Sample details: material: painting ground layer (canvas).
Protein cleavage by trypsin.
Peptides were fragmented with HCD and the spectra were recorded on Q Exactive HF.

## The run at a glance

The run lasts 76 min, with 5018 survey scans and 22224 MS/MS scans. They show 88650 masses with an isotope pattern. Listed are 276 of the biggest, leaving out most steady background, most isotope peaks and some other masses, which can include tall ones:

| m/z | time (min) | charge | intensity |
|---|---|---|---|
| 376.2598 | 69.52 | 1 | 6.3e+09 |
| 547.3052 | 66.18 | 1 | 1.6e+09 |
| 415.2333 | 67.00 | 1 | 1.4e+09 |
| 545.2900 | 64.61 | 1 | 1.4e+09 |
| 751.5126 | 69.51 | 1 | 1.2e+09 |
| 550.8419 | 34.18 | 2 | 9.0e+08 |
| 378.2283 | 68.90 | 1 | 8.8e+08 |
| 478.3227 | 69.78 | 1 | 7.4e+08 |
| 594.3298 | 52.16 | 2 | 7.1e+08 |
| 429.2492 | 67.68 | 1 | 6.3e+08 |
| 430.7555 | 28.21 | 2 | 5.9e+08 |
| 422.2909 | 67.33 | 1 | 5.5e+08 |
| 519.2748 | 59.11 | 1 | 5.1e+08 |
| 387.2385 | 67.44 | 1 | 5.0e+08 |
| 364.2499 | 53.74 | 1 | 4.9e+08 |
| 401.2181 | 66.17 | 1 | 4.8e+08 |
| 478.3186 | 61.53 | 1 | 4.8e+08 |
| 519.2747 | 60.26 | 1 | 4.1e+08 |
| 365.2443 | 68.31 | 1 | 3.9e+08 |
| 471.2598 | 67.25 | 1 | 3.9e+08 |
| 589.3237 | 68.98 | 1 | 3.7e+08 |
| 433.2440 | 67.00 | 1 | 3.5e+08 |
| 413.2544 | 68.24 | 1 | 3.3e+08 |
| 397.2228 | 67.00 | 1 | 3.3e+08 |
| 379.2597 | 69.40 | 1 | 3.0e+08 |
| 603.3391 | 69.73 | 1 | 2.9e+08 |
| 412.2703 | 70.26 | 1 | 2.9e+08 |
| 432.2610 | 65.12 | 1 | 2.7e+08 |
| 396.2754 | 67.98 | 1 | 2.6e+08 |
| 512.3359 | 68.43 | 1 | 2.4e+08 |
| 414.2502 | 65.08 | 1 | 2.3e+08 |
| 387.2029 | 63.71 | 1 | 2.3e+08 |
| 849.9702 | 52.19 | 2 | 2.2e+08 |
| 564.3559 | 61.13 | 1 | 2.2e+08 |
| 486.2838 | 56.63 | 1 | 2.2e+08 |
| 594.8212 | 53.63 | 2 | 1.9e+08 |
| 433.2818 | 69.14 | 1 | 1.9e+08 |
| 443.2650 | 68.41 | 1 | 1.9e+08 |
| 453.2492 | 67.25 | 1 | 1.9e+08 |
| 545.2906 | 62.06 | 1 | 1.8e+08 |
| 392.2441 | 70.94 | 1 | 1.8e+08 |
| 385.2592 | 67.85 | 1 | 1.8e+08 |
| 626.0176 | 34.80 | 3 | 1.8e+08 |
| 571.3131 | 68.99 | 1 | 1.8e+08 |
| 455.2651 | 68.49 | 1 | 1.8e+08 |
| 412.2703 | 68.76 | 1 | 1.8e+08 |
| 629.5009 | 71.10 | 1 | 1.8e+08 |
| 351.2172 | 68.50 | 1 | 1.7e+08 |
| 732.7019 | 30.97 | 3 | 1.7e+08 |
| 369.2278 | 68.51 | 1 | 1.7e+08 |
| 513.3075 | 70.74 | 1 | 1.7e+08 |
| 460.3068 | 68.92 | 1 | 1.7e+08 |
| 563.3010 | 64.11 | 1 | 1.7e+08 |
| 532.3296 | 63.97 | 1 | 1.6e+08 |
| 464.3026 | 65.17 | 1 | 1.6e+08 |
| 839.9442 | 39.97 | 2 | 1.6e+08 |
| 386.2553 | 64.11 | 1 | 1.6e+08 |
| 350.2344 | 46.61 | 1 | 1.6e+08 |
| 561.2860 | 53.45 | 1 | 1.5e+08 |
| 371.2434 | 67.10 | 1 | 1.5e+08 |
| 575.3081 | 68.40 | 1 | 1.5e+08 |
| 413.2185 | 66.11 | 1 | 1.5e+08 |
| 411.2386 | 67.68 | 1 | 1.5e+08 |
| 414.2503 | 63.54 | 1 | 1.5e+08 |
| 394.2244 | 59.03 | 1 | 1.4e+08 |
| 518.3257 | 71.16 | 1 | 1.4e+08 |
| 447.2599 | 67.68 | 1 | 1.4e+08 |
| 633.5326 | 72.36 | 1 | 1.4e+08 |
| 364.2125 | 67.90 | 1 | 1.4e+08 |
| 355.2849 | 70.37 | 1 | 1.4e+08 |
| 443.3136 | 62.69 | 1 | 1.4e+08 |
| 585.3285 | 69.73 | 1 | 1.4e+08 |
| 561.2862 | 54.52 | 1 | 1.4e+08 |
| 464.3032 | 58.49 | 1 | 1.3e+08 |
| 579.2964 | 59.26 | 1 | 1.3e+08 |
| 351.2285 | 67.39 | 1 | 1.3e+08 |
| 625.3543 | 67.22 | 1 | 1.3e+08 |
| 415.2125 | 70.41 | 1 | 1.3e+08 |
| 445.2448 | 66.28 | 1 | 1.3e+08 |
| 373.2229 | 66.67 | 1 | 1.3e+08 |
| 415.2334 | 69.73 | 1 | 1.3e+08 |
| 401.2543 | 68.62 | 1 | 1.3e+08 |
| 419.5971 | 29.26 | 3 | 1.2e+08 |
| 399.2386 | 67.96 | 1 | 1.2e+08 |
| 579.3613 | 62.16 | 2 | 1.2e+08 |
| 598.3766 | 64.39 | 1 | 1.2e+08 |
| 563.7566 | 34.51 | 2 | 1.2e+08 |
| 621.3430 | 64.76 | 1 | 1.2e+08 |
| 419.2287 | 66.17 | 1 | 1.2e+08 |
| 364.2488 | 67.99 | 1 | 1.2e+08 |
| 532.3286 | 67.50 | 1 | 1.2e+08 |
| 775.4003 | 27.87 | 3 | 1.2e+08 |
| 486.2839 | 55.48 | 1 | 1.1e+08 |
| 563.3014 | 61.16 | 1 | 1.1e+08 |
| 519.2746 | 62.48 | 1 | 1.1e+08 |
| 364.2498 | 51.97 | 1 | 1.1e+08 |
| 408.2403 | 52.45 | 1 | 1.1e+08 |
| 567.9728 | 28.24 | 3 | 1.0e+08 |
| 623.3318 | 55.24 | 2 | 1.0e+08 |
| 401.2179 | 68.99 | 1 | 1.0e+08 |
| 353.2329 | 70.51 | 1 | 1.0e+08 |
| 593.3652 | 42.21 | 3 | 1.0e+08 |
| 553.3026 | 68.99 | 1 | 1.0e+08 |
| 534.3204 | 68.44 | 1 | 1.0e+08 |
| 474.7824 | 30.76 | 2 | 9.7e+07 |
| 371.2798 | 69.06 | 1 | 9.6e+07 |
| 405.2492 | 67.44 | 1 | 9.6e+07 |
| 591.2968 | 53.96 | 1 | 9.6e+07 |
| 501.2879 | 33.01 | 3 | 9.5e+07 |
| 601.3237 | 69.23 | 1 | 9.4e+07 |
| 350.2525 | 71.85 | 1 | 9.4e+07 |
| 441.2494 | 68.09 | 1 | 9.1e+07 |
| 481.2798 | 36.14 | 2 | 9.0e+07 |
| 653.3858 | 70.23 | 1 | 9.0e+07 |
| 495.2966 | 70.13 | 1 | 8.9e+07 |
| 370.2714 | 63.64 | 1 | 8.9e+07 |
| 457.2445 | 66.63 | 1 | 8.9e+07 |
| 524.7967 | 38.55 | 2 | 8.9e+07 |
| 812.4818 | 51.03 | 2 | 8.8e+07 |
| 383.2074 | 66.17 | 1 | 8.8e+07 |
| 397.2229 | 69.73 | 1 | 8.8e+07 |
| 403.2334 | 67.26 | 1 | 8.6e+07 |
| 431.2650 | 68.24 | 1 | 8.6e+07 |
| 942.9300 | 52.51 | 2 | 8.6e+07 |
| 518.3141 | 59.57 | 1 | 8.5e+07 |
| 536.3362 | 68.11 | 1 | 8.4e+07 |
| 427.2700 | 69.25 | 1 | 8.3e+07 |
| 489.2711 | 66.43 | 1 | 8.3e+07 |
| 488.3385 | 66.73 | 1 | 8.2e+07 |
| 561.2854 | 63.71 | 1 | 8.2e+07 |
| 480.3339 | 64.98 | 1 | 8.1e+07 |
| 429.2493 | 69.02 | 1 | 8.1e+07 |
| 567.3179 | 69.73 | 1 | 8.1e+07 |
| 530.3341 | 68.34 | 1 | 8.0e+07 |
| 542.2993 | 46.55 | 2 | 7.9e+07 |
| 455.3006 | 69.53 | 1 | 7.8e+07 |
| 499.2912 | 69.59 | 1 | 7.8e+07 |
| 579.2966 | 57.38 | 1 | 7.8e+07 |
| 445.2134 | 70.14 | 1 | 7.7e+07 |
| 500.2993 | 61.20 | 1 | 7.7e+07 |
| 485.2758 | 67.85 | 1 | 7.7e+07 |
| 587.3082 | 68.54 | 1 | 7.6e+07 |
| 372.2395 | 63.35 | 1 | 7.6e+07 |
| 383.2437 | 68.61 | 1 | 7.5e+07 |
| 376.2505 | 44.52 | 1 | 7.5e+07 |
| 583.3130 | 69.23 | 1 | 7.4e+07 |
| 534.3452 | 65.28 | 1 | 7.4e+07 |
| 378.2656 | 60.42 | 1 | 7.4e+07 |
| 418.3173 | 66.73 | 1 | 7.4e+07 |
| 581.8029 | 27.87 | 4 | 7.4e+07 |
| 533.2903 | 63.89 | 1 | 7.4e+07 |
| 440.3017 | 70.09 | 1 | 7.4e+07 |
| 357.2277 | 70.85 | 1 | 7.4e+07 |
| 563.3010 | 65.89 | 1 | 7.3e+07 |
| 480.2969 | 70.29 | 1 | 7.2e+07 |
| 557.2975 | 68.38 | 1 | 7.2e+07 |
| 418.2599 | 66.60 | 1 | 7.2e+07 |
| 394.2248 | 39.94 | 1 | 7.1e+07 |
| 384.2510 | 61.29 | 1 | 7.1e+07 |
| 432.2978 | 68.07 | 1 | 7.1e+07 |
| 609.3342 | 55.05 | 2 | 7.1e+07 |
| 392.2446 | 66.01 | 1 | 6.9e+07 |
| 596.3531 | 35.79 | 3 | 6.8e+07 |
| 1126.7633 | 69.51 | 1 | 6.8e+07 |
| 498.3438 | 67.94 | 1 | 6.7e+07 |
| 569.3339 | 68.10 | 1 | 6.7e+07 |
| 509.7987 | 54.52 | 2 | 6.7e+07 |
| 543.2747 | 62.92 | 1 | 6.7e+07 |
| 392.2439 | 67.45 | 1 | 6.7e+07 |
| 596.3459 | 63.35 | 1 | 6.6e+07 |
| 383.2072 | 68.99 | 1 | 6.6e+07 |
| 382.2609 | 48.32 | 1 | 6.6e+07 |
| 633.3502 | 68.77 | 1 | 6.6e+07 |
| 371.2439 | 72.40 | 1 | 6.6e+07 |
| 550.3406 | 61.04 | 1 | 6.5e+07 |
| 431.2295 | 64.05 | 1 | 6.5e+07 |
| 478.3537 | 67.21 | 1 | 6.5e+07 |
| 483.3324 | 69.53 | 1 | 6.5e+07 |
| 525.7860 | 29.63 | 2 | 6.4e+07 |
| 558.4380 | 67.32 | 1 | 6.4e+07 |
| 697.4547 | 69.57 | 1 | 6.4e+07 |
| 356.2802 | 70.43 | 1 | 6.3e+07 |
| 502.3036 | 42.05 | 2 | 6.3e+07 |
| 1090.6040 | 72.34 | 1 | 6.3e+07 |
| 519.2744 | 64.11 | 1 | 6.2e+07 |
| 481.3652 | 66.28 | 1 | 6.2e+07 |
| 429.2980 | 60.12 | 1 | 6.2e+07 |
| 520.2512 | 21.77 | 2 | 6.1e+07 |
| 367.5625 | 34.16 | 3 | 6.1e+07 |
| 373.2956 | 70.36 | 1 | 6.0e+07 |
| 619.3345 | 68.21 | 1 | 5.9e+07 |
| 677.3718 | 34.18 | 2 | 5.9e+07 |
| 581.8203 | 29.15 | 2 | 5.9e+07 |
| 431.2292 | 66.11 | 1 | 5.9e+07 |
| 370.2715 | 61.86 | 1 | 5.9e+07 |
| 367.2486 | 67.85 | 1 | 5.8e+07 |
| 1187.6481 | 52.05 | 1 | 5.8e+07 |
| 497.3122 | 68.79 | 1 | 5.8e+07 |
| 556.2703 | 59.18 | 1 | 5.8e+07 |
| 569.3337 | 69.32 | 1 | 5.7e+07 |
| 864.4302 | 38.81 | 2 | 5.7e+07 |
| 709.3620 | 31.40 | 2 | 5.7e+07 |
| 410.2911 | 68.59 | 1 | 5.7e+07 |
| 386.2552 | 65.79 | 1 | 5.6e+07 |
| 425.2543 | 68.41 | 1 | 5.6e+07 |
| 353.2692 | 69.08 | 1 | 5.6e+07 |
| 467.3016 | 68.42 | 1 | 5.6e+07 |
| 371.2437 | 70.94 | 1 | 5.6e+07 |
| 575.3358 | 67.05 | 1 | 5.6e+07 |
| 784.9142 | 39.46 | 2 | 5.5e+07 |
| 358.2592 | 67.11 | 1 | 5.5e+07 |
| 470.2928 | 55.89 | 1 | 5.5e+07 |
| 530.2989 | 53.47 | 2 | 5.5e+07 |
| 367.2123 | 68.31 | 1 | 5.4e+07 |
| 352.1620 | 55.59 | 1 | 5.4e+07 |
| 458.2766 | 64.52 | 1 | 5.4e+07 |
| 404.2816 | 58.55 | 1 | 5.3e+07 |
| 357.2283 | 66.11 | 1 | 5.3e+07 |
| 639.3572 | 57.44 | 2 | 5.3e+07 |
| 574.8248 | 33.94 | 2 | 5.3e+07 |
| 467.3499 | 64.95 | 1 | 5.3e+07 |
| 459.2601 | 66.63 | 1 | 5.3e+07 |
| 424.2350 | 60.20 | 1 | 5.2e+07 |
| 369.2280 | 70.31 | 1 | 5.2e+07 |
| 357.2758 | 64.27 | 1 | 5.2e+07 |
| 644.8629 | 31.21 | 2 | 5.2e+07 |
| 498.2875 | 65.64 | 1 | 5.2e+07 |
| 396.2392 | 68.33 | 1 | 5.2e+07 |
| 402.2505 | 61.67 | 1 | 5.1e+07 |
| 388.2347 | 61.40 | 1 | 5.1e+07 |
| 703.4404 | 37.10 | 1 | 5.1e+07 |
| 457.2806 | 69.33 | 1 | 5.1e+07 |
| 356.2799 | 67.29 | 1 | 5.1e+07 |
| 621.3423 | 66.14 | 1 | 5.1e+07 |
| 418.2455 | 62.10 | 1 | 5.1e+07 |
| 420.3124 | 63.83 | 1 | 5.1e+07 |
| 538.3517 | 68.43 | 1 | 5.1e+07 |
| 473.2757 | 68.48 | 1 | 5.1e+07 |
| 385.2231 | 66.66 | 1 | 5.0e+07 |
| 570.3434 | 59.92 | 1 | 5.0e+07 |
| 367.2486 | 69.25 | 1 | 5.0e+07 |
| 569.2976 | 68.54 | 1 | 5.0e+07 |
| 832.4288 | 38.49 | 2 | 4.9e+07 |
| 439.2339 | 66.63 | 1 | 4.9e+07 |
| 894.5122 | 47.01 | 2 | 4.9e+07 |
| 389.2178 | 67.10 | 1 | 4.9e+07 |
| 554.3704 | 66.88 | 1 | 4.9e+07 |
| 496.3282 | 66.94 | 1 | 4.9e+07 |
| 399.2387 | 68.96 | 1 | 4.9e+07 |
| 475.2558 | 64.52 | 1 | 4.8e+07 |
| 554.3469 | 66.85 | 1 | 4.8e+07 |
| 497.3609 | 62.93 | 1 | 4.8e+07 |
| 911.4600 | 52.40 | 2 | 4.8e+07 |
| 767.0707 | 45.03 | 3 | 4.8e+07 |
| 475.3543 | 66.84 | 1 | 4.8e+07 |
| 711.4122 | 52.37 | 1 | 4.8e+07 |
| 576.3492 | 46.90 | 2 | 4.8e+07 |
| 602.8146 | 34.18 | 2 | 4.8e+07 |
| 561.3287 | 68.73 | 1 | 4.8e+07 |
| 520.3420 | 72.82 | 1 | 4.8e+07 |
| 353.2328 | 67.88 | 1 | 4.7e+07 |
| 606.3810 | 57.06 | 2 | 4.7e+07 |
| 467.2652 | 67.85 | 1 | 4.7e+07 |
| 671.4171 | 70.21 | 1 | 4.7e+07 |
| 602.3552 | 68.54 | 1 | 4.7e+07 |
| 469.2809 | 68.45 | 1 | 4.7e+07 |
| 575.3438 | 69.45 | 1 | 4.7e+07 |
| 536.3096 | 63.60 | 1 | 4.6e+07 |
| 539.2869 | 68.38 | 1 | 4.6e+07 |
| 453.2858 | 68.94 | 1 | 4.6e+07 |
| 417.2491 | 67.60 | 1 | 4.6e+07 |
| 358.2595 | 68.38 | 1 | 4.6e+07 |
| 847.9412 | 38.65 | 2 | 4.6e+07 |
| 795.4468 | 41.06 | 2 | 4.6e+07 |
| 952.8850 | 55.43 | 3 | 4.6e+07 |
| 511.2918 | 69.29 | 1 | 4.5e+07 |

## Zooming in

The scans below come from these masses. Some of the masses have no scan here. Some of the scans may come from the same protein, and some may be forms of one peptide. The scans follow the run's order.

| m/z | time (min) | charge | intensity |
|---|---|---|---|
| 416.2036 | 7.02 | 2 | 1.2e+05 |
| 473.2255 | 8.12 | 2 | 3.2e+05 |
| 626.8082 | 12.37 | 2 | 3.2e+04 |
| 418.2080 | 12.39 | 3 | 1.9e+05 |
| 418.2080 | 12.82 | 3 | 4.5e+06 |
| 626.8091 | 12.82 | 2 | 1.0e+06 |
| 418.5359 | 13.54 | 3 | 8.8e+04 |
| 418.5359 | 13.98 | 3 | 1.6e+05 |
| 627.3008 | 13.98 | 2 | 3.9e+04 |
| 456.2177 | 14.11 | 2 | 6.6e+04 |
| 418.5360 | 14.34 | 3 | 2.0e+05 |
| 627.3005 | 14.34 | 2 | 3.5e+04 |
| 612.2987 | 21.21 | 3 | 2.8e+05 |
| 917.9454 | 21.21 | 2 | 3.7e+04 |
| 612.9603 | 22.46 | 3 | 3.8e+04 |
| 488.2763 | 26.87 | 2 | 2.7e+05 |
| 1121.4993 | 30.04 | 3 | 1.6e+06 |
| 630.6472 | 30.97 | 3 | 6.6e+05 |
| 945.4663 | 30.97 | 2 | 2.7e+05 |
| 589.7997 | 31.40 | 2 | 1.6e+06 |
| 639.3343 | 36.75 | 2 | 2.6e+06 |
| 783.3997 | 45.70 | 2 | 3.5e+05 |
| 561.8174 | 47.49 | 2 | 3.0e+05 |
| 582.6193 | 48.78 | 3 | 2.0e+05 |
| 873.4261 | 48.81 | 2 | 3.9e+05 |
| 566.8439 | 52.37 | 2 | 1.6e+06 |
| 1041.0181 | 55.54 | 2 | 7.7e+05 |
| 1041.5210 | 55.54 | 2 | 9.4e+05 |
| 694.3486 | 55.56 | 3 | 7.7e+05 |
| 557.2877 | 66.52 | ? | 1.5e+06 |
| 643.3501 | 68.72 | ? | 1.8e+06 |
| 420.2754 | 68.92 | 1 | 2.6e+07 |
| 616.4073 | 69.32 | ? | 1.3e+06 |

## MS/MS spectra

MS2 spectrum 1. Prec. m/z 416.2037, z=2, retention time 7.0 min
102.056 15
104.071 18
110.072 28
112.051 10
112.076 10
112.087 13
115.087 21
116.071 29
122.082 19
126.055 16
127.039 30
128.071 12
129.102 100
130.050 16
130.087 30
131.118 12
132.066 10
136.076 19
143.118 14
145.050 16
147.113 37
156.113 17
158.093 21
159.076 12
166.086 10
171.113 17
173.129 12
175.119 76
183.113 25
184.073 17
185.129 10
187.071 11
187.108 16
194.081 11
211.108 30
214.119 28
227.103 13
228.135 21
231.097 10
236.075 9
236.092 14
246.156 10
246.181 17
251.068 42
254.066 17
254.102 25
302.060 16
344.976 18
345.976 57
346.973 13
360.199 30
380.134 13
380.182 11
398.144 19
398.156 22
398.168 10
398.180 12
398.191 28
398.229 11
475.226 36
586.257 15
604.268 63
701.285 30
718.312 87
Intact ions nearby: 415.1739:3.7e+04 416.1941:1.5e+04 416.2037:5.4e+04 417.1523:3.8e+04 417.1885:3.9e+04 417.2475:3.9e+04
Labelled peaks:
175.119,y1 +R
246.156,y2 +A
360.199,y3 +N
475.226,y4 +D
604.268,y5 +E
718.312,y6 +N
228.135,b2 +LN
158.093,y1-NH3
701.285,y6-NH3
211.108,b2-NH3
102.056,Imm-E
112.087,Imm-R-NH3
Candidates:
* LNEDNAR 99%

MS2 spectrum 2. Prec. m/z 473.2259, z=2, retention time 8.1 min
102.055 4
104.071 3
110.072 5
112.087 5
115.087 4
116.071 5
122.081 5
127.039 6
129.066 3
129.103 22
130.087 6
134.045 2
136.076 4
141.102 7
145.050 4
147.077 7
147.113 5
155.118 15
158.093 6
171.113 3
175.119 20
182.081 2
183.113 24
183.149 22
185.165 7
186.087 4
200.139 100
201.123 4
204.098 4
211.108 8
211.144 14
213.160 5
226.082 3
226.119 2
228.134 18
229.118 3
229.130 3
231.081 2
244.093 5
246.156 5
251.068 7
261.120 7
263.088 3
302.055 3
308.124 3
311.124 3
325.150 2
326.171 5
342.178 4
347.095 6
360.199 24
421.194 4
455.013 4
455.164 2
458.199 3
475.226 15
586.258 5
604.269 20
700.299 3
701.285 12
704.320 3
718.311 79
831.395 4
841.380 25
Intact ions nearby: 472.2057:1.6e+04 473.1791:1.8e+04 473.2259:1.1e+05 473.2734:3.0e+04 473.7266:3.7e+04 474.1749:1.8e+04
Compared with scan 1, the neutral mass is about 114.04 Da heavier. The peaks in common include that scan's y1, y2, y3, y4, y5 and y6. Shifted by that mass: that scan's b2 to 342.178 (b3 here).
Labelled peaks:
175.119,y1 +R
246.156,y2 +A
360.199,y3 +N
475.226,y4 +D
604.269,y5 +E
718.311,y6 +N
831.395,y7 +L
228.134,b2 +NL
342.178,b3 +N
158.093,y1-NH3
229.130,y2-NH3
458.199,y4-NH3
701.285,y6-NH3
211.108,b2-NH3
325.150,b3-NH3
200.139,a2
186.087,int(NA)
226.082,int(NE-H2O)
244.093,int(NE)
102.055,Imm-E
112.087,Imm-R-NH3
Candidates:
* NLNEDNAR 99%

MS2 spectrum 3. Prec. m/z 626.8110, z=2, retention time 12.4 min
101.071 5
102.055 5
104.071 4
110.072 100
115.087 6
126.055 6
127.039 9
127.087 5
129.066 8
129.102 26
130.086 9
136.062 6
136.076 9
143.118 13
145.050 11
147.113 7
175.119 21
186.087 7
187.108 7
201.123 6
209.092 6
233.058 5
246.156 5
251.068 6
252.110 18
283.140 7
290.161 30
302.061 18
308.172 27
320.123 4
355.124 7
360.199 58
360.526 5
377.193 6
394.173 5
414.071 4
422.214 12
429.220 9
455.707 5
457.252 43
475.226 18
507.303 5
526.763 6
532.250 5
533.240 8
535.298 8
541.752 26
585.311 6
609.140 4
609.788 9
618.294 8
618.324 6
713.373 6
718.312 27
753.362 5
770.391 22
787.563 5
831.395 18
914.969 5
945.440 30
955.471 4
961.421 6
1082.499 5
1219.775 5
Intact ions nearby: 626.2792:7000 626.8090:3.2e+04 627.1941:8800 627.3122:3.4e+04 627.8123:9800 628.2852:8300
Against scan 2, the neutral mass is about 307.17 Da heavier. Recurring here: that scan's y1, y2, y3, y4, y6 and y7. Shifted by that mass: that scan's b2 to 535.298 (b5 here).
Labelled peaks:
175.119,y1 +R
246.156,y2 +A
360.199,y3 +N
475.226,y4 +D
718.312,y6 +NE
831.395,y7 +L
945.440,y8 +N
1082.499,y9 +H
541.752,y9(2+)
308.172,b3 +GIH
422.214,b4 +N
535.298,b5 +L
533.240,y9-NH3(2+)
290.161,b3-H2O
143.118,a2
507.303,a5
618.294,p-NH3(2+)
186.087,int(NA)
252.110,int(HN)
102.055,Imm-E
110.072,Imm-H
Candidates:
* GIHNLNEDNAR 99%

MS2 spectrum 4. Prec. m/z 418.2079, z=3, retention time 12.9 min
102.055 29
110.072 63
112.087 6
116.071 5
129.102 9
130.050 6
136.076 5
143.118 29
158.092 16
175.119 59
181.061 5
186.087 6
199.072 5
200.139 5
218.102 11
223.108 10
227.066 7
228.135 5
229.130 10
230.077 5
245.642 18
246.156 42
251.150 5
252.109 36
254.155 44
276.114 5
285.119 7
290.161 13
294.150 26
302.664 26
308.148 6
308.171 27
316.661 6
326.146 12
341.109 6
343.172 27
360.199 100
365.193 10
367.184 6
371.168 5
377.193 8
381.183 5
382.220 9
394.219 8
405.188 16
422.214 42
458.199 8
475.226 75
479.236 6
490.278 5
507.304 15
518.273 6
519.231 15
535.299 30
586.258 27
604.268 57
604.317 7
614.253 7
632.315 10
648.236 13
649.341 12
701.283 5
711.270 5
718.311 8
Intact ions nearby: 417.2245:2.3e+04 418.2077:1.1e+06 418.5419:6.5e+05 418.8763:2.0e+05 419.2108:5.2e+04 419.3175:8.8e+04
Same neutral mass as scan 3, at another charge and at about the same time. The peaks in common include scan 3's b3, b4, b5, y1, y2, y3, y4 and y6.
Labelled peaks:
175.119,y1 +R
246.156,y2 +A
360.199,y3 +N
475.226,y4 +D
604.268,y5 +E
718.311,y6 +N
308.171,b3 +GIH
422.214,b4 +N
535.299,b5 +L
649.341,b6 +N
158.092,y1-NH3
229.130,y2-NH3
343.172,y3-NH3
458.199,y4-NH3
586.258,y5-H2O
701.283,y6-NH3
290.161,b3-H2O
405.188,b4-NH3
518.273,b5-NH3
632.315,b6-NH3
316.661,b6-NH3(2+)
381.183,b7-NH3(2+)
143.118,a2
394.219,a4
507.304,a5
186.087,int(NA)
200.139,int(NL-CO)
228.135,int(NL)
230.077,int(DN)
251.150,int(IH)
252.109,int(HN)
365.193,int(IHN)
479.236,int(HNLN)
102.055,Imm-E
110.072,Imm-H
112.087,Imm-R-NH3
Candidates:
* GIHNLNEDNAR 99%

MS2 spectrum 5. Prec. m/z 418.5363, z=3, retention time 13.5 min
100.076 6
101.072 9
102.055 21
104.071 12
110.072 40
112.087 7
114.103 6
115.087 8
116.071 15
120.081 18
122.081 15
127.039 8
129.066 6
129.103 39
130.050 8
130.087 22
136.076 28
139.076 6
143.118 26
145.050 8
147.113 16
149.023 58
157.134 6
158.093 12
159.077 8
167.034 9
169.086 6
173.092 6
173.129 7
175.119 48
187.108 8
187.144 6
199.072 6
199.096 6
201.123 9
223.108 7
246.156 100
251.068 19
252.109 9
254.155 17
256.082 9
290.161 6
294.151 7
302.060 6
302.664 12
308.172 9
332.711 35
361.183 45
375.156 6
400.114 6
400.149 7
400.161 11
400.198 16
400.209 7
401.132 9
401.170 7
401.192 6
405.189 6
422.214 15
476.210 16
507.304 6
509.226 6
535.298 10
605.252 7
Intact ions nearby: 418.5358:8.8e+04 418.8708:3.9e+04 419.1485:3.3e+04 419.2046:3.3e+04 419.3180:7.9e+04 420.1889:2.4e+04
Compared with scan 3, the neutral mass is about 0.98 Da heavier. Recurring here: that scan's b3, b4, b5, y1 and y2. Shifted by that mass: scan 3's y3 to 361.183, y4 to 476.210.
Labelled peaks:
175.119,y1 +R
246.156,y2 +A
361.183,y3 +N[Deamidated]
476.210,y4 +D
605.252,y5 +E
308.172,b3 +GIH
422.214,b4 +N
535.298,b5 +L
158.093,y1-NH3
290.161,b3-H2O
405.189,b4-NH3
143.118,a2
507.304,a5
102.055,Imm-E
110.072,Imm-H
112.087,Imm-R-NH3
Candidates:
* GIHNLNEDN[Deamidated]AR 99%

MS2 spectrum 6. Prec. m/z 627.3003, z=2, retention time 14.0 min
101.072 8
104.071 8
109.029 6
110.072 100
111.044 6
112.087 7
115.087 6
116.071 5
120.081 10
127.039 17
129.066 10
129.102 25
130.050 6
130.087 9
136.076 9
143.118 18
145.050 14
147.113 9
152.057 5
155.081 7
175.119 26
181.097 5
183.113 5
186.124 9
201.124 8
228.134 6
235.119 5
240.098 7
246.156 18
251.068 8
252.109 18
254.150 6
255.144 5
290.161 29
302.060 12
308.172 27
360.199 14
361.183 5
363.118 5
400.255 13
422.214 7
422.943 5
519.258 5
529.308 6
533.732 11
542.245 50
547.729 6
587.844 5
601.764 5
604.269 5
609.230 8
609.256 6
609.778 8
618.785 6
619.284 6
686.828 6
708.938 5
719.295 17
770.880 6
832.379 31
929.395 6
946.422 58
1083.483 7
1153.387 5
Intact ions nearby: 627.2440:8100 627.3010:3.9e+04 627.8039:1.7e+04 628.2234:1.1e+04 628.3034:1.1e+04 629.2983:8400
Same neutral mass as scan 5, at another charge and at about the same time. A modification may sit on another residue here, which would move the fragments between the two sites. The peaks in common include scan 5's b3, b4, y1 and y2.
Labelled peaks:
175.119,y1 +R
246.156,y2 +A
360.199,y3 +N
604.269,y5 +ED
719.295,y6 +N[Deamidated]
832.379,y7 +L
946.422,y8 +N
1083.483,y9 +H
542.245,y9(2+)
308.172,b3 +GIH
422.214,b4 +N
929.395,y8-NH3
533.732,y9-NH3(2+)
290.161,b3-H2O
143.118,a2
618.785,p-NH3(2+)
228.134,int(NL)
252.109,int(HN)
110.072,Imm-H
112.087,Imm-R-NH3
619.284,p-NH3(2+)+i
Candidates:
* GIHNLN[Deamidated]EDNAR 95%

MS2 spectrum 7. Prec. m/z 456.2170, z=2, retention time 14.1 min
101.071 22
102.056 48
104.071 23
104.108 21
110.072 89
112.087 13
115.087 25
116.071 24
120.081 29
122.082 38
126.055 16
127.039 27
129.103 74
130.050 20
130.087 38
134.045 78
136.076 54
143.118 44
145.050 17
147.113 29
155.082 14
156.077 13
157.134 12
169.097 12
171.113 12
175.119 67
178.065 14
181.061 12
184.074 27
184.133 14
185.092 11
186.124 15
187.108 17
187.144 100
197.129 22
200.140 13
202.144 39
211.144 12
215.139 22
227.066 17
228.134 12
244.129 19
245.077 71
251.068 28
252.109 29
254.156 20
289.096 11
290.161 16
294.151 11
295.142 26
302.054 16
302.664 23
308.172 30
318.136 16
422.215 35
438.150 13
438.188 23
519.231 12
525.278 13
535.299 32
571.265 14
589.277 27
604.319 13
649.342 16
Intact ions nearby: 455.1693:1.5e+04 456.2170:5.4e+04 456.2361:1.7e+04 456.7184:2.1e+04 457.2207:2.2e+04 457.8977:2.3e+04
Against scan 4, this peptide measures about 341.18 Da lighter. Shared peaks include that scan's b3, b4, b5 and b6. Shifted by that mass: that scan's y4 to 134.045 (y1 here).
Labelled peaks:
134.045,y1 +D
171.113,b2 +GI
308.172,b3 +H
422.215,b4 +N
535.299,b5 +L
649.342,b6 +N
245.077,y2-H2O
290.161,b3-H2O
143.118,a2
102.056,Imm-E
110.072,Imm-H
Candidates:
* GIHNLNED 98%

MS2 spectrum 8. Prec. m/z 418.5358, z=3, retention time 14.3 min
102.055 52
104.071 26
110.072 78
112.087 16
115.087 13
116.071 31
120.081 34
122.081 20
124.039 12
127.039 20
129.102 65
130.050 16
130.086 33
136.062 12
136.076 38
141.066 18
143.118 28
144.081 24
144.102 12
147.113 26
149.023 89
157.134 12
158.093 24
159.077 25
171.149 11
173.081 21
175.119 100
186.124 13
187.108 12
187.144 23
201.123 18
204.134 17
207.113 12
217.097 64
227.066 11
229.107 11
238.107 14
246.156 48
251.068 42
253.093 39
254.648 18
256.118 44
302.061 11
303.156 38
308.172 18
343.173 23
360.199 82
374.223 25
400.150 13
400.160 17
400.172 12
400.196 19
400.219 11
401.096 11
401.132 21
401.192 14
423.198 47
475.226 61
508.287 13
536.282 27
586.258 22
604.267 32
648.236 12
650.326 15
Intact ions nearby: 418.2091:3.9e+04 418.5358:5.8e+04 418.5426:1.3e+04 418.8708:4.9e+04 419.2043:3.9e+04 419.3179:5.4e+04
The same neutral mass as scan 6, in a different charge state and at about the same time. A modification may sit on another residue here, which would move the fragments between the two sites. Shared peaks include scan 6's b3, y1, y2, y3 and y5.
Labelled peaks:
175.119,y1 +R
246.156,y2 +A
360.199,y3 +N
475.226,y4 +D
604.267,y5 +E
308.172,b3 +GIH
423.198,b4 +N[Deamidated]
536.282,b5 +L
650.326,b6 +N
158.093,y1-NH3
343.173,y3-NH3
586.258,y5-H2O
143.118,a2
508.287,a5
102.055,Imm-E
110.072,Imm-H
112.087,Imm-R-NH3
Candidates:
* GIHN[Deamidated]LNEDNAR 98%

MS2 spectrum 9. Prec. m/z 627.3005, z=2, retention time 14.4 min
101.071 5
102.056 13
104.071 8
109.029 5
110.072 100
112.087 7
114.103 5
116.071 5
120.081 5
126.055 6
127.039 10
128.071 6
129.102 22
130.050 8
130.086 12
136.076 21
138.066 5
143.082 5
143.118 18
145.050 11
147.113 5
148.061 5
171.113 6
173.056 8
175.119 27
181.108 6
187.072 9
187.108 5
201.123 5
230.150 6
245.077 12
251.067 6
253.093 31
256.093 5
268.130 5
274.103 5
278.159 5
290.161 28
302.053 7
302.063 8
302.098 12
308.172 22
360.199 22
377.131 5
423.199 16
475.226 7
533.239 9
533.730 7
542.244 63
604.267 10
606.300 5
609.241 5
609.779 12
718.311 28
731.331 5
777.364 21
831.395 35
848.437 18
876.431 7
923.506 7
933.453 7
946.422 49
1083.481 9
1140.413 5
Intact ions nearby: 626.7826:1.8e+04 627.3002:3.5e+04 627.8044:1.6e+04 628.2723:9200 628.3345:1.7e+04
Same precursor as scan 6 and at about the same time. A modification may sit on another residue here, which would move the fragments between the two sites. Recurring here: scan 6's b3, y1, y3, y5, y8, y9 and y9(2+).
Labelled peaks:
175.119,y1 +R
360.199,y3 +NA
475.226,y4 +D
604.267,y5 +E
718.311,y6 +N
831.395,y7 +L
946.422,y8 +N[Deamidated]
1083.481,y9 +H
542.244,y9(2+)
171.113,b2 +GI
308.172,b3 +H
423.199,b4 +N[Deamidated]
533.239,y9-H2O(2+)
533.730,y9-NH3(2+)
290.161,b3-H2O
143.118,a2
245.077,int(ED)
253.093,int(HN[Deamidated])
102.056,Imm-E
110.072,Imm-H
112.087,Imm-R-NH3
Candidates:
* GIHN[Deamidated]LNEDNAR 99%

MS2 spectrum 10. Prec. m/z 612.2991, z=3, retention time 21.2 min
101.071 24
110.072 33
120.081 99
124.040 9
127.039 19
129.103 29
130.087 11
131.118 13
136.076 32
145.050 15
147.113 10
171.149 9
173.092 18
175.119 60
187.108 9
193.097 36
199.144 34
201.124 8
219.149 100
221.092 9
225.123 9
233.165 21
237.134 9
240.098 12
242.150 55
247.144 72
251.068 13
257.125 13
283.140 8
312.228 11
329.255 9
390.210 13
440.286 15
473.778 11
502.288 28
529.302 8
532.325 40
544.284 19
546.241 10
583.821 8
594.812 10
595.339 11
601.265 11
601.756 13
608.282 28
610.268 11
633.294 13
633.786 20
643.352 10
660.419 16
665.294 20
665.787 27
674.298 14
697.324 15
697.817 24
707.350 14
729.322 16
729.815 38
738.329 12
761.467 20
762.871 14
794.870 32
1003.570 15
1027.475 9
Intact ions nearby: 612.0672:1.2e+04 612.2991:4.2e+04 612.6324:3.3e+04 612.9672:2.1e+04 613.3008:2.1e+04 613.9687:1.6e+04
Labelled peaks:
175.119,y1 +R
390.210,y3 +SQ
608.282,y5 +AM[Oxidation]
707.350,y6 +V
546.241,y9(2+) +C[Carbamidomethyl]SH
610.268,y10(2+) +Q
674.298,y11(2+) +Q
738.329,y12(2+) +Q
794.870,y13(2+) +L
247.144,b2 +VF
544.284,y5-CH4SO
643.352,y6-CH4SO
1027.475,y9-CH4SO
601.265,y10-H2O(2+)
601.756,y10-NH3(2+)
665.294,y11-H2O(2+)
665.787,y11-NH3(2+)
729.322,y12-H2O(2+)
729.815,y12-NH3(2+)
762.871,y13-CH4SO(2+)
219.149,a2
237.134,int(HV)
242.150,int(LQ)
257.125,int(QQ)
101.071,Imm-Q
110.072,Imm-H
120.081,Imm-F
Candidates:
* VFLQQQC[Carbamidomethyl]SHVAM[Oxidation]SQR 99%

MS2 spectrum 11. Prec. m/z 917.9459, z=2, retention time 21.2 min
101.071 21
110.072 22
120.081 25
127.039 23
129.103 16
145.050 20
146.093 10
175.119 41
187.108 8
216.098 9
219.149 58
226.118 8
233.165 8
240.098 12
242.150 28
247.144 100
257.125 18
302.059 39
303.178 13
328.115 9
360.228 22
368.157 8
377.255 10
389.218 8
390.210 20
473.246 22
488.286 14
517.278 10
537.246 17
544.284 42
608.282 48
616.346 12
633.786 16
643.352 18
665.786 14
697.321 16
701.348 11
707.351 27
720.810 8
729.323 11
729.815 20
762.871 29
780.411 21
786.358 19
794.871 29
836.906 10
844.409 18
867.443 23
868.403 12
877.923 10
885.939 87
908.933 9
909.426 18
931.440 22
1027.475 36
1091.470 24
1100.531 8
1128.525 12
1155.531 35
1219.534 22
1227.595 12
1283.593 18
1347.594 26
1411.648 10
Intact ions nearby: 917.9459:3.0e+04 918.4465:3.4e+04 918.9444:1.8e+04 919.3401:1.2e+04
Same neutral mass as scan 10, in a different charge state and at about the same time. Recurring here: scan 10's b2, y1, y3, y5, y6 and y13(2+).
Labelled peaks:
175.119,y1 +R
303.178,y2 +Q
390.210,y3 +S
537.246,y4 +M[Oxidation]
608.282,y5 +A
707.351,y6 +V
844.409,y7 +H
931.440,y8 +S
1091.470,y9 +C[Carbamidomethyl]
1219.534,y10 +Q
1347.594,y11 +Q
794.871,y13(2+) +LQ
868.403,y14(2+) +F
247.144,b2 +VF
360.228,b3 +L
488.286,b4 +Q
616.346,b5 +Q
1128.525,b9
1227.595,b10 +V
473.246,y4-CH4SO
544.284,y5-CH4SO
643.352,y6-CH4SO
780.411,y7-CH4SO
867.443,y8-CH4SO
1027.475,y9-CH4SO
1155.531,y10-CH4SO
1283.593,y11-CH4SO
665.786,y11-NH3(2+)
1411.648,y12-CH4SO
729.323,y12-H2O(2+)
729.815,y12-NH3(2+)
762.871,y13-CH4SO(2+)
786.358,y13-NH3(2+)
219.149,a2
1100.531,a9
885.939,p-CH4SO(2+)
908.933,p-H2O(2+)
909.426,p-NH3(2+)
216.098,int(SQ)
242.150,int(LQ)
257.125,int(QQ)
389.218,int(FLQ)
517.278,int(FLQQ)
101.071,Imm-Q
110.072,Imm-H
120.081,Imm-F
Candidates:
* VFLQQQC[Carbamidomethyl]SHVAM[Oxidation]SQR 99%

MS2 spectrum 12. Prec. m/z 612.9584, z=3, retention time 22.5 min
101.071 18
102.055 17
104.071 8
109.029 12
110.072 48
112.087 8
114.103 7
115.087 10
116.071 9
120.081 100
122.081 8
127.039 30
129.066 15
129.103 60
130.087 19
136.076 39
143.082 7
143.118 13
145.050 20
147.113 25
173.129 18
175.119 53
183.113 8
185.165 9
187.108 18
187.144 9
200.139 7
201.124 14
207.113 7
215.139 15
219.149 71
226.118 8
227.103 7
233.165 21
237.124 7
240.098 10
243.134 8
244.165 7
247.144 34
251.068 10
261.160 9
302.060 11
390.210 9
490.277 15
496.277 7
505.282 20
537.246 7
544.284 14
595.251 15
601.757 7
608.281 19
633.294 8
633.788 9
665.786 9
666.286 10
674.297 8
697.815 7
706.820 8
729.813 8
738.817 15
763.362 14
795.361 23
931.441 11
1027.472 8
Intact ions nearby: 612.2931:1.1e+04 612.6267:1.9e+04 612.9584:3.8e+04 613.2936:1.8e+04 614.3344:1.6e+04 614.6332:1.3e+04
Labelled peaks:
175.119,y1 +R
390.210,y3 +SQ
537.246,y4 +M[Oxidation]
608.281,y5 +A
931.441,y8 +SHV
674.297,y11(2+) +QQC[Carbamidomethyl]
738.817,y12(2+) +Q[Deamidated]
795.361,y13(2+) +L
247.144,b2 +VF
544.284,y5-CH4SO
1027.472,y9-CH4SO
601.757,y10-NH3(2+)
665.786,y11-NH3(2+)
706.820,y12-CH4SO(2+)
729.813,y12-H2O(2+)
763.362,y13-CH4SO(2+)
219.149,a2
101.071,Imm-Q
110.072,Imm-H
112.087,Imm-R-NH3
120.081,Imm-F
666.286,y11-NH3(2+)+i
Candidates:
* VFLQ[Deamidated]QQC[Carbamidomethyl]SHVAM[Oxidation]SQR via the M+1 peak 45%

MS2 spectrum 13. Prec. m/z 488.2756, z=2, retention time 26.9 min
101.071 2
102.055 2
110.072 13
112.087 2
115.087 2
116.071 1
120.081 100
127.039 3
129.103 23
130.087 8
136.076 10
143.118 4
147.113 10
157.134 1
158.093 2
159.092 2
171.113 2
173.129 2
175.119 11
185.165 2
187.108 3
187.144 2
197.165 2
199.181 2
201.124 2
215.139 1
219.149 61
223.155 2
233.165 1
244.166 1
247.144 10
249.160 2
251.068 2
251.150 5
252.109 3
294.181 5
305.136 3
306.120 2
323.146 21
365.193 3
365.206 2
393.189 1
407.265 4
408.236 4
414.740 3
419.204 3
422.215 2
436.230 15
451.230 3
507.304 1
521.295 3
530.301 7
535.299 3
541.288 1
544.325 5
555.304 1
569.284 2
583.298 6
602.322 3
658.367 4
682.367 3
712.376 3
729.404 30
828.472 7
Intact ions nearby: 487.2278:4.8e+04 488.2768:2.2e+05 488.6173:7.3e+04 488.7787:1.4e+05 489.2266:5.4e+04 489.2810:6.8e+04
Labelled peaks:
147.113,y1 +K
294.181,y2 +F
407.265,y3 +L
544.325,y4 +H
658.367,y5 +N
729.404,y6 +A
365.206,y6(2+)
828.472,y7 +V
414.740,y7(2+)
247.144,b2 +FV
569.284,b5 +ANH
682.367,b6 +L
129.103,y1-H2O
130.087,y1-NH3
712.376,y6-NH3
219.149,a2
541.288,a5
143.118,int(VA-CO)
171.113,int(VA)
223.155,int(HL-CO)
251.150,int(HL)
252.109,int(NH)
323.146,int(ANH)
365.193,int(NHL)
422.215,int(VANH)
436.230,int(ANHL)
110.072,Imm-H
120.081,Imm-F
Candidates:
* FVANHLFK 99%

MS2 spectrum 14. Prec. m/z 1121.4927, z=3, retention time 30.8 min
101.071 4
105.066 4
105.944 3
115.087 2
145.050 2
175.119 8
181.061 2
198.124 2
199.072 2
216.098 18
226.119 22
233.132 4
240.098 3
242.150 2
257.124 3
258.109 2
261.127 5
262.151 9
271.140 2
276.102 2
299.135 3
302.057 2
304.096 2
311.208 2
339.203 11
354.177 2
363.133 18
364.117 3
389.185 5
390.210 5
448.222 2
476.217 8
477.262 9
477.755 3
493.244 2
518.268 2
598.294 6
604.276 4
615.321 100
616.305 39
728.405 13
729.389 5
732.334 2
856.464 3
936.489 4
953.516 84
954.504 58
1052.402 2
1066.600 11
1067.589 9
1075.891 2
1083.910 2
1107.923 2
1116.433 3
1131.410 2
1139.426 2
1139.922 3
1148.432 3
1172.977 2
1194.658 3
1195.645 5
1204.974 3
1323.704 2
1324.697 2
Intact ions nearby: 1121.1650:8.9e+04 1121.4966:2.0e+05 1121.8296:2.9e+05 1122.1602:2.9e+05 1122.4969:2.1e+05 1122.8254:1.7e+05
Labelled peaks:
175.119,y1 +R
262.151,y2 +S
390.210,y3 +Q
616.305,y5 +PE
729.389,y6 +I
954.504,y8 +PQ
477.755,y8(2+)
1067.589,y9 +L
1195.645,y10 +Q
1323.704,y11 +Q
216.098,b2 +SQ
363.133,b3 +M[Oxidation]
598.294,y5-H2O
936.489,y8-H2O
199.072,b2-NH3
299.135,b3-CH4SO
1139.922,b19-NH3(2+)
339.203,int(QLP)
101.071,Imm-Q
1324.697,y11+i
Candidates:
* SQM[Oxidation]WQQSSCHVMQQQCCQQLPQIPEQSR 90%

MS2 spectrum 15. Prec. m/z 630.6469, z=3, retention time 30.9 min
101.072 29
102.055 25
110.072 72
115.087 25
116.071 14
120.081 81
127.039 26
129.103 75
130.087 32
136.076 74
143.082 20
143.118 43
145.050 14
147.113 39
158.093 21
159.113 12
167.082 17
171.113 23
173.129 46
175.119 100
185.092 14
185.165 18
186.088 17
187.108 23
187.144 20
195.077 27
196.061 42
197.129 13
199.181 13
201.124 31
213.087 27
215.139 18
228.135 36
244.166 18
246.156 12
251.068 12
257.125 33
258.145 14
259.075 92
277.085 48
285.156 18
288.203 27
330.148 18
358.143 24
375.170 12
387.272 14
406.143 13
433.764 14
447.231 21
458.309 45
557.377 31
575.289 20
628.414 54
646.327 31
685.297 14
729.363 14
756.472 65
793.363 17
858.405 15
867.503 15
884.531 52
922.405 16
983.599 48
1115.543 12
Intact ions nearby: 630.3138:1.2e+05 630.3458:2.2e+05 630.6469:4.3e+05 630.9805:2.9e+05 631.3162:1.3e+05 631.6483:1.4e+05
Labelled peaks:
175.119,y1 +R
246.156,y2 +A
447.231,y4 +NS
575.289,y5 +Q
646.327,y6 +A
793.363,y7 +M[Oxidation]
922.405,y8 +E
143.082,b2 +AA
257.125,b3 +N
158.093,y1-NH3
729.363,y7-CH4SO
858.405,y8-CH4SO
1115.543,y11-CH4SO
115.087,a2
101.072,Imm-Q
102.055,Imm-E
Candidates:
* AANAGGVAVSGLEM[Oxidation]AQNSAR 90%

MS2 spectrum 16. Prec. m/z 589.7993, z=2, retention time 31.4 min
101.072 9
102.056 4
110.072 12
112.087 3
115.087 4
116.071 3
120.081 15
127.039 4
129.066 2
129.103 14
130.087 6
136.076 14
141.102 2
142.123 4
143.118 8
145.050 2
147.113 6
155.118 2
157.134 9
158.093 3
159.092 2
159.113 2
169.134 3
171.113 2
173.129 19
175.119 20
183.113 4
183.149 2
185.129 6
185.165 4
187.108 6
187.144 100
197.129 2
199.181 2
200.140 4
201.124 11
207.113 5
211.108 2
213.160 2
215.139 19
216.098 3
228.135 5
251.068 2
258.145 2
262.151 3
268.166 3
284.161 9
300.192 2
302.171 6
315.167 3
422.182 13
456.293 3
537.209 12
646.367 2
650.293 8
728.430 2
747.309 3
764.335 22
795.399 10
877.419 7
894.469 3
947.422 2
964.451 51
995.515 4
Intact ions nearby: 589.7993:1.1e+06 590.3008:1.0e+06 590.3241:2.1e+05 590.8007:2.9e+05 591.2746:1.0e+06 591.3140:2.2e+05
Labelled peaks:
175.119,y1 +R
262.151,y2 +S
422.182,y3 +C[Carbamidomethyl]
537.209,y4 +D
650.293,y5 +I
764.335,y6 +N
877.419,y7 +L
964.451,y8 +S
215.139,b2 +TI
302.171,b3 +S
158.093,y1-NH3
747.309,y6-NH3
947.422,y8-NH3
197.129,b2-H2O
284.161,b3-H2O
187.144,a2
173.129,int(IS-CO)
183.113,int(IS-H2O)
200.140,int(LN-CO)
201.124,int(IS)
228.135,int(LN)
315.167,int(SLN)
112.087,Imm-R-NH3
Candidates:
* TISLNIDC[Carbamidomethyl]SR 99%

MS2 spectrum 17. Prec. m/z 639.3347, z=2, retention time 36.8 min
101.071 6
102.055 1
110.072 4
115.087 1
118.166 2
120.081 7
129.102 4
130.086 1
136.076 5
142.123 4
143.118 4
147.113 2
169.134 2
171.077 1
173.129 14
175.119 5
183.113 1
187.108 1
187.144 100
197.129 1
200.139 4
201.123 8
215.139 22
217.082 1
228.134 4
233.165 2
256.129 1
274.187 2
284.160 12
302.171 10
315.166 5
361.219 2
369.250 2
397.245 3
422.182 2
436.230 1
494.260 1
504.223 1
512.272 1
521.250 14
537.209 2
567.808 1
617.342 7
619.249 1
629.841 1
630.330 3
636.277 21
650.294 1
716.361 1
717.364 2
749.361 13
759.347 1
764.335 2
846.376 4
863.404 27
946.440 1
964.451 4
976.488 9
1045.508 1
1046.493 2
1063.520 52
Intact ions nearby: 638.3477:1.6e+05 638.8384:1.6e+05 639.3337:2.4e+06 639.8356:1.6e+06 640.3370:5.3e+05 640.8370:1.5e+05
Relative to scan 16, the neutral mass is about 99.07 Da heavier. Recurring here: scan 16's b2 and b3. Moved by the same mass: scan 16's y1 to 274.187 (y2 here), y2 to 361.219 (y3 here), y3 to 521.250 (y4 here), y4 to 636.277 (y5 here), y5 to 749.361 (y6 here).
Labelled peaks:
274.187,y2 +RV
361.219,y3 +S
521.250,y4 +C[Carbamidomethyl]
636.277,y5 +D
749.361,y6 +I
863.404,y7 +N
976.488,y8 +L
1063.520,y9 +S
215.139,b2 +TI
302.171,b3 +S
504.223,y4-NH3
619.249,y5-NH3
846.376,y7-NH3
1045.508,y9-H2O
1046.493,y9-NH3
197.129,b2-H2O
284.160,b3-H2O
397.245,b4-H2O
512.272,b5-NH3
187.144,a2
630.330,p-H2O(2+)
173.129,int(IS-CO)
183.113,int(IS-H2O)
200.139,int(LN-CO)
201.123,int(IS)
228.134,int(LN)
315.166,int(SLN)
Candidates:
* TISLNIDC[Carbamidomethyl]SRV 99%

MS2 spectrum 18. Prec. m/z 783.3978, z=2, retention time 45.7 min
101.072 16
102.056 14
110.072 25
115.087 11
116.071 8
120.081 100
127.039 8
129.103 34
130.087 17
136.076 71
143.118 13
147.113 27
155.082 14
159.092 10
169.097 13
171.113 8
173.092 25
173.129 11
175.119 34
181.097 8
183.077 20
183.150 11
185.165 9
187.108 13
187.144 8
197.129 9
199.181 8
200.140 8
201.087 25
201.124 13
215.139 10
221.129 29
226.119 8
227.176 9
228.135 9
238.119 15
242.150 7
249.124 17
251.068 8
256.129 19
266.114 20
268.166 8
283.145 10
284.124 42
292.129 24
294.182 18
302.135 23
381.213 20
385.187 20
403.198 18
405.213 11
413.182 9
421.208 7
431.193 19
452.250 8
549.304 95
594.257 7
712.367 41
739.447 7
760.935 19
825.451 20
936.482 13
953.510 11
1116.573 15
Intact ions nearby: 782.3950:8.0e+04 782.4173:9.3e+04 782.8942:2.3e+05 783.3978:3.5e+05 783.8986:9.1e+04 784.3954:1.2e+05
Labelled peaks:
147.113,y1 +K
294.182,y2 +F
381.213,y3 +S
452.250,y4 +A
549.304,y5 +P
712.367,y6 +Y
825.451,y7 +I
953.510,y8 +Q
1116.573,y9 +Y
201.087,b2 +EA
302.135,b3 +T
129.103,y1-H2O
130.087,y1-NH3
936.482,y8-NH3
183.077,b2-H2O
284.124,b3-H2O
431.193,b4-H2O
594.257,b5-H2O
102.056,a1
173.092,a2
169.097,int(PA)
221.129,int(TF-CO)
238.119,int(PAS-H2O)
242.150,int(QI)
249.124,int(TF)
256.129,int(PAS)
292.129,int(YQ)
403.198,int(PASF)
405.213,int(YQI)
101.072,Imm-Q
120.081,Imm-F
136.076,Imm-Y
Candidates:
* EATFYQIYPASFK via the M+1 peak 99%

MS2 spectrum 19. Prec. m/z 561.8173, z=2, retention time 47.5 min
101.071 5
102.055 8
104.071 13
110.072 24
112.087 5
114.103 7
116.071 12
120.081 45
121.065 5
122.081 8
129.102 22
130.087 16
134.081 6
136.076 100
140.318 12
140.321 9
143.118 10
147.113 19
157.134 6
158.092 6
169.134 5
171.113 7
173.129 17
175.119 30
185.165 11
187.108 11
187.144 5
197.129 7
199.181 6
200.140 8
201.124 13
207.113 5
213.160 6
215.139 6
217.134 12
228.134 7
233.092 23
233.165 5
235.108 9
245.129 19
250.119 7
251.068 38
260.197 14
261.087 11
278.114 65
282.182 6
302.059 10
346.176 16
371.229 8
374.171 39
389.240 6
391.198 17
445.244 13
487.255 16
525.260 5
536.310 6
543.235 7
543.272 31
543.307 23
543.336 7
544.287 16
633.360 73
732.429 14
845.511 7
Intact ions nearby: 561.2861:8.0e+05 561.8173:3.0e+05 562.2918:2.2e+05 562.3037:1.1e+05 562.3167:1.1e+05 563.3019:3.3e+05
Labelled peaks:
147.113,y1 +K
260.197,y2 +L
389.240,y3 +E
536.310,y4 +F
633.360,y5 +P
732.429,y6 +V
845.511,y7 +L
278.114,b2 +YN
391.198,b3 +L
129.102,y1-H2O
130.087,y1-NH3
371.229,y3-H2O
261.087,b2-NH3
374.171,b3-NH3
250.119,a2
169.134,int(VP-CO)
185.165,int(LV-CO)
197.129,int(VP)
200.140,int(NL-CO)
213.160,int(LV)
217.134,int(PF-CO)
228.134,int(NL)
245.129,int(PF)
487.255,int(PFEL)
102.055,Imm-E
120.081,Imm-F
136.076,Imm-Y
Candidates:
* YNLVPFELK 99%

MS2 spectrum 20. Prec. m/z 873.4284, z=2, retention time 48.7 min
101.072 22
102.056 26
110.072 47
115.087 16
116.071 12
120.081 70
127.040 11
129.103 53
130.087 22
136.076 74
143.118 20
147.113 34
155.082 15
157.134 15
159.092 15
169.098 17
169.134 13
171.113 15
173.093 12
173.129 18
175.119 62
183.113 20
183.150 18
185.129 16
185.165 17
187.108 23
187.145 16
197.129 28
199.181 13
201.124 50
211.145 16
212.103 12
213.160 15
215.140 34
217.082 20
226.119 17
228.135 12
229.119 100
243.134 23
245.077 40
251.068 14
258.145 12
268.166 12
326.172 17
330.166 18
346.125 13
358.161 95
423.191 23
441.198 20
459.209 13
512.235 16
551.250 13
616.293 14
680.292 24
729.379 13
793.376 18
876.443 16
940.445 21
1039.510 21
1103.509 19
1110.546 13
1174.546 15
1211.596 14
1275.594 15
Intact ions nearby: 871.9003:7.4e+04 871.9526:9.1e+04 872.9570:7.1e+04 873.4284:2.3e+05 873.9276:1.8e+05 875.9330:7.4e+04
Labelled peaks:
147.113,y1 +K
423.191,y3 +M[Oxidation]E
551.250,y4 +Q
680.292,y5 +E
793.376,y6 +I
940.445,y7 +F
1103.509,y8 +Y
1174.546,y9 +A
1275.594,y10 +T
229.119,b2 +LD
358.161,b3 +E
129.103,y1-H2O
130.087,y1-NH3
258.145,y2-H2O
616.293,y5-CH4SO
729.379,y6-CH4SO
876.443,y7-CH4SO
1039.510,y8-CH4SO
1110.546,y9-CH4SO
1211.596,y10-CH4SO
201.124,a2
330.166,a3
155.082,int(TA-H2O)
173.093,int(TA)
187.145,int(LT-CO)
197.129,int(LT-H2O)
215.140,int(LT)
217.082,int(DE-CO)
243.134,int(EL)
245.077,int(DE)
459.209,int(DELT)
101.072,Imm-Q
102.056,Imm-E
120.081,Imm-F
136.076,Imm-Y
Candidates:
* LDELTAYFIEQM[Oxidation]EK 99%

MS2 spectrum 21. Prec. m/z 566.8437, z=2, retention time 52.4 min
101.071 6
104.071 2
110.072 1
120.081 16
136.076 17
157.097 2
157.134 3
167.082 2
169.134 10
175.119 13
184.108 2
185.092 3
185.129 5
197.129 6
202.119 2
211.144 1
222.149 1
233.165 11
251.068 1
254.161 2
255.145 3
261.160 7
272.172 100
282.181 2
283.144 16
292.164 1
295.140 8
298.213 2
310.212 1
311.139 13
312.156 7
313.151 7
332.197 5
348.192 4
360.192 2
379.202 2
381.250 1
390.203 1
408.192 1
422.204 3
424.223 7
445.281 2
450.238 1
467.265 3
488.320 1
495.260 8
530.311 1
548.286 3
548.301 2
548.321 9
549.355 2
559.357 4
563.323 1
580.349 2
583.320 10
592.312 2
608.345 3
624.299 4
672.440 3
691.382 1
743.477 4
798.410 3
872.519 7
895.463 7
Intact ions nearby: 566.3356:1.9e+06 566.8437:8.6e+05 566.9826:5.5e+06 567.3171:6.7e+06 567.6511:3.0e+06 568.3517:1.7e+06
Labelled peaks:
175.119,y1 +R
488.320,y4 +LIS
559.357,y5 +A
672.440,y6 +I
743.477,y7 +A
872.519,y8 +E
261.160,b2 +FL
390.203,b3 +E
233.165,a2
120.081,Imm-F
Candidates:
* FLEAIALISR 99%
Further peaks fit a co-eluting peptide: YFIALPVPSQPVDPR (3+), giving y2 272.172, b2 311.139, b3 424.223, b4 495.260, y5 583.320, b5 608.345, y7 798.410, y8 895.463

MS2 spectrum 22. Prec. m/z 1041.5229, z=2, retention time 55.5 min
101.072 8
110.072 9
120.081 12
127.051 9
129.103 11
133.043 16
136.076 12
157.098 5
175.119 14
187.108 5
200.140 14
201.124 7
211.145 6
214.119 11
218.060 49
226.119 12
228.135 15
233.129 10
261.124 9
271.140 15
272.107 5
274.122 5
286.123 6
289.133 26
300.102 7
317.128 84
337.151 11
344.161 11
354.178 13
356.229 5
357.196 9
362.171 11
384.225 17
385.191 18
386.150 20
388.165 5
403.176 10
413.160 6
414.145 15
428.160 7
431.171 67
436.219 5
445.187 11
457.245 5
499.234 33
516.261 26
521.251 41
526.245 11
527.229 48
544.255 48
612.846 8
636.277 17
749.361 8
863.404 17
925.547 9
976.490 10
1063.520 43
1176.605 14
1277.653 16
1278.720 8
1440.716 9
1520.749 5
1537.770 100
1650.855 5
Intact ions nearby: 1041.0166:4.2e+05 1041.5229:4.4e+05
Labelled peaks:
521.251,y4
636.277,y5 +D
749.361,y6 +I
863.404,y7 +N
976.490,y8 +L
1063.520,y9 +S
1176.605,y10 +I
1277.653,y11 +T
1440.716,y12 +Y
1537.770,y13 +P
1650.855,y14 +L
218.060,b2 +C[Carbamidomethyl]G
317.128,b3 +V
431.171,b4 +N
544.255,b5 +L
1520.749,y13-NH3
413.160,b4-H2O
414.145,b4-NH3
526.245,b5-H2O
527.229,b5-NH3
133.043,a1
289.133,a3
403.176,a4
516.261,a5
129.103,int(GV-CO)
157.098,int(GV)
200.140,int(NL-CO)
201.124,int(IS)
211.145,int(LP)
214.119,int(VN)
228.135,int(NL)
233.129,int(PY-CO)
261.124,int(PY)
271.140,int(GVN)
344.161,int(PYT-H2O)
362.171,int(PYT)
384.225,int(GVNL)
136.076,Imm-Y
Candidates:
* C[Carbamidomethyl]GVNLPYTISLNIDC[Carbamidomethyl]SRV via the M+1 peak 99%

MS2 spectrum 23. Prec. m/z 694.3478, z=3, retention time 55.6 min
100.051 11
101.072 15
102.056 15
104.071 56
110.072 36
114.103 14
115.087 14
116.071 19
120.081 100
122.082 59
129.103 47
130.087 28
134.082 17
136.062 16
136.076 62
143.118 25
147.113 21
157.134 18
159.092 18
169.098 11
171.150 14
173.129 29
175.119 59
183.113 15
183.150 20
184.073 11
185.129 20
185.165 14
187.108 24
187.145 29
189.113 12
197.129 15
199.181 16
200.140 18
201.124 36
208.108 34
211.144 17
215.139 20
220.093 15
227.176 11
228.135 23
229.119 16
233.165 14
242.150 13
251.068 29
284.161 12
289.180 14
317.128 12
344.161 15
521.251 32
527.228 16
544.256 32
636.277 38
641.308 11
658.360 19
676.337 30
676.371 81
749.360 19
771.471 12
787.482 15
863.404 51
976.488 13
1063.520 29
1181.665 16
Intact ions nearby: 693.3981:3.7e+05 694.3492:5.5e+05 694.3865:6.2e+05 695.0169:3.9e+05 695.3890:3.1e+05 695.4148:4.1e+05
Compared with scan 17, this peptide measures about 803.37 Da heavier. Shared peaks include that scan's y4, y5, y6, y7, y8 and y9.
Labelled peaks:
521.251,y4
636.277,y5 +D
749.360,y6 +I
863.404,y7 +N
976.488,y8 +L
1063.520,y9 +S
317.128,b3 +C[Carbamidomethyl]GV
544.256,b5 +NL
641.308,b6 +P
527.228,b5-NH3
136.076,Imm-Y
Candidates:
* C[Carbamidomethyl]GVNLPYTISLNIDC[Carbamidomethyl]SRV 99%

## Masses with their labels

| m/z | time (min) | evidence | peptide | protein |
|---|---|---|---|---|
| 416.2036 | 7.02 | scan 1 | LNEDNAR | Non-specific lipid-transfer protein (P24296) |
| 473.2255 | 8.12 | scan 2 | NLNEDNAR | Non-specific lipid-transfer protein (P24296) |
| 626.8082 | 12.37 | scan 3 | GIHNLNEDNAR | Non-specific lipid-transfer protein (P24296) |
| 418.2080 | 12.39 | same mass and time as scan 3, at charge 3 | GIHNLNEDNAR | Non-specific lipid-transfer protein (P24296) |
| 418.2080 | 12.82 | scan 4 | GIHNLNEDNAR | Non-specific lipid-transfer protein (P24296) |
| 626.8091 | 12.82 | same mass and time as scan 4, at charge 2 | GIHNLNEDNAR | Non-specific lipid-transfer protein (P24296) |
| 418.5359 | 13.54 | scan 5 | GIHNLNEDN[Deamidated]AR | Non-specific lipid-transfer protein (P24296) |
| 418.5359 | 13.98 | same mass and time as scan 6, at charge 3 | GIHNLN[Deamidated]EDNAR | Non-specific lipid-transfer protein (P24296) |
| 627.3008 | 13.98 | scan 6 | GIHNLN[Deamidated]EDNAR | Non-specific lipid-transfer protein (P24296) |
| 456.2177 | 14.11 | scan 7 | GIHNLNED | Non-specific lipid-transfer protein (P24296) |
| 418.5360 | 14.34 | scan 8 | GIHN[Deamidated]LNEDNAR | Non-specific lipid-transfer protein (P24296) |
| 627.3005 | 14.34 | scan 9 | GIHN[Deamidated]LNEDNAR | Non-specific lipid-transfer protein (P24296) |
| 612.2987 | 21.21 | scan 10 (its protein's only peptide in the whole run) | VFLQQQC[Carbamidomethyl]SHVAM[Oxidation]SQR | Low-molecular-weight glutenin subunit (Q1ZZT4) (rests on one peptide) |
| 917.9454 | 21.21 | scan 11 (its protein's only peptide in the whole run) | VFLQQQC[Carbamidomethyl]SHVAM[Oxidation]SQR | Low-molecular-weight glutenin subunit (Q1ZZT4) (rests on one peptide) |
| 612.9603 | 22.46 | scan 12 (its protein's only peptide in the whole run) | VFLQ[Deamidated]QQC[Carbamidomethyl]SHVAM[Oxidation]SQR via the M+1 peak (only a guess) | Low-molecular-weight glutenin subunit (Q1ZZT4), if the peptide is right (rests on one peptide) |
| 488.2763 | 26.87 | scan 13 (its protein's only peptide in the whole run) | FVANHLFK | 27k protein (D3KVP5) (rests on one peptide) |
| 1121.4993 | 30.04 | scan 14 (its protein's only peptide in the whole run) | SQM[Oxidation]WQQSSCHVMQQQCCQQLPQIPEQSR | Low-molecular-weight glutenin subunit (Q1ZZT4) (rests on one peptide) |
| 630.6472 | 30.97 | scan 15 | AANAGGVAVSGLEM[Oxidation]AQNSAR | Glutamate dehydrogenase (F2DFC7) |
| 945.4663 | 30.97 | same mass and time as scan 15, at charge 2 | AANAGGVAVSGLEM[Oxidation]AQNSAR | Glutamate dehydrogenase (F2DFC7) |
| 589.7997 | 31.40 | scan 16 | TISLNIDC[Carbamidomethyl]SR | Non-specific lipid-transfer protein (P24296) |
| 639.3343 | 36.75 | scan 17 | TISLNIDC[Carbamidomethyl]SRV | Non-specific lipid-transfer protein (P24296) |
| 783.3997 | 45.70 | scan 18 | EATFYQIYPASFK via the M+1 peak | IMA1 |
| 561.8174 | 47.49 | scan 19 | YNLVPFELK | IMA1 |
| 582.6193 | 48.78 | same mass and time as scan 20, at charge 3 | LDELTAYFIEQM[Oxidation]EK | GLK1 |
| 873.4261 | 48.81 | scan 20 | LDELTAYFIEQM[Oxidation]EK | GLK1 |
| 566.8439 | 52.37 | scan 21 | FLEAIALISR | IMA1 (or a close relative) |
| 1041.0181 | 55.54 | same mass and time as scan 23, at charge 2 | C[Carbamidomethyl]GVNLPYTISLNIDC[Carbamidomethyl]SRV | Non-specific lipid-transfer protein (P24296) |
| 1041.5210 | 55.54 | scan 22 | C[Carbamidomethyl]GVNLPYTISLNIDC[Carbamidomethyl]SRV via the M+1 peak | Non-specific lipid-transfer protein (P24296) |
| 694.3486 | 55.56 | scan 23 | C[Carbamidomethyl]GVNLPYTISLNIDC[Carbamidomethyl]SRV | Non-specific lipid-transfer protein (P24296) |
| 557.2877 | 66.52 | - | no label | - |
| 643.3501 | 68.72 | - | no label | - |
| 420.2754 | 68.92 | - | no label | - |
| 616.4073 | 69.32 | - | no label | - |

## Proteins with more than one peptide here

- Scans 1, 2, 3, 4, 5, 6, 7, 8, 9, 16, 17, 22 and 23: 7 peptides of Non-specific lipid-transfer protein (P24296, Triticum aestivum). These scans cover residues 80-90 and 96-113 of its 113 residues.
- Scans 10, 11 and 14: 2 peptides of Low-molecular-weight glutenin subunit (Q1ZZT4, Triticum aestivum). These scans cover residues 128-142 and 146-173 of its 281 residues. Scan 12 may belong here too.
- Scans 18, 19 and 21: 3 peptides of Oligo-1,6-glucosidase IMA1 (IMA1, P53051, Saccharomyces cerevisiae). These scans cover residues 17-29, 316-324 and 433-442 of its 589 residues. 1 of the peptides could also come from a close relative.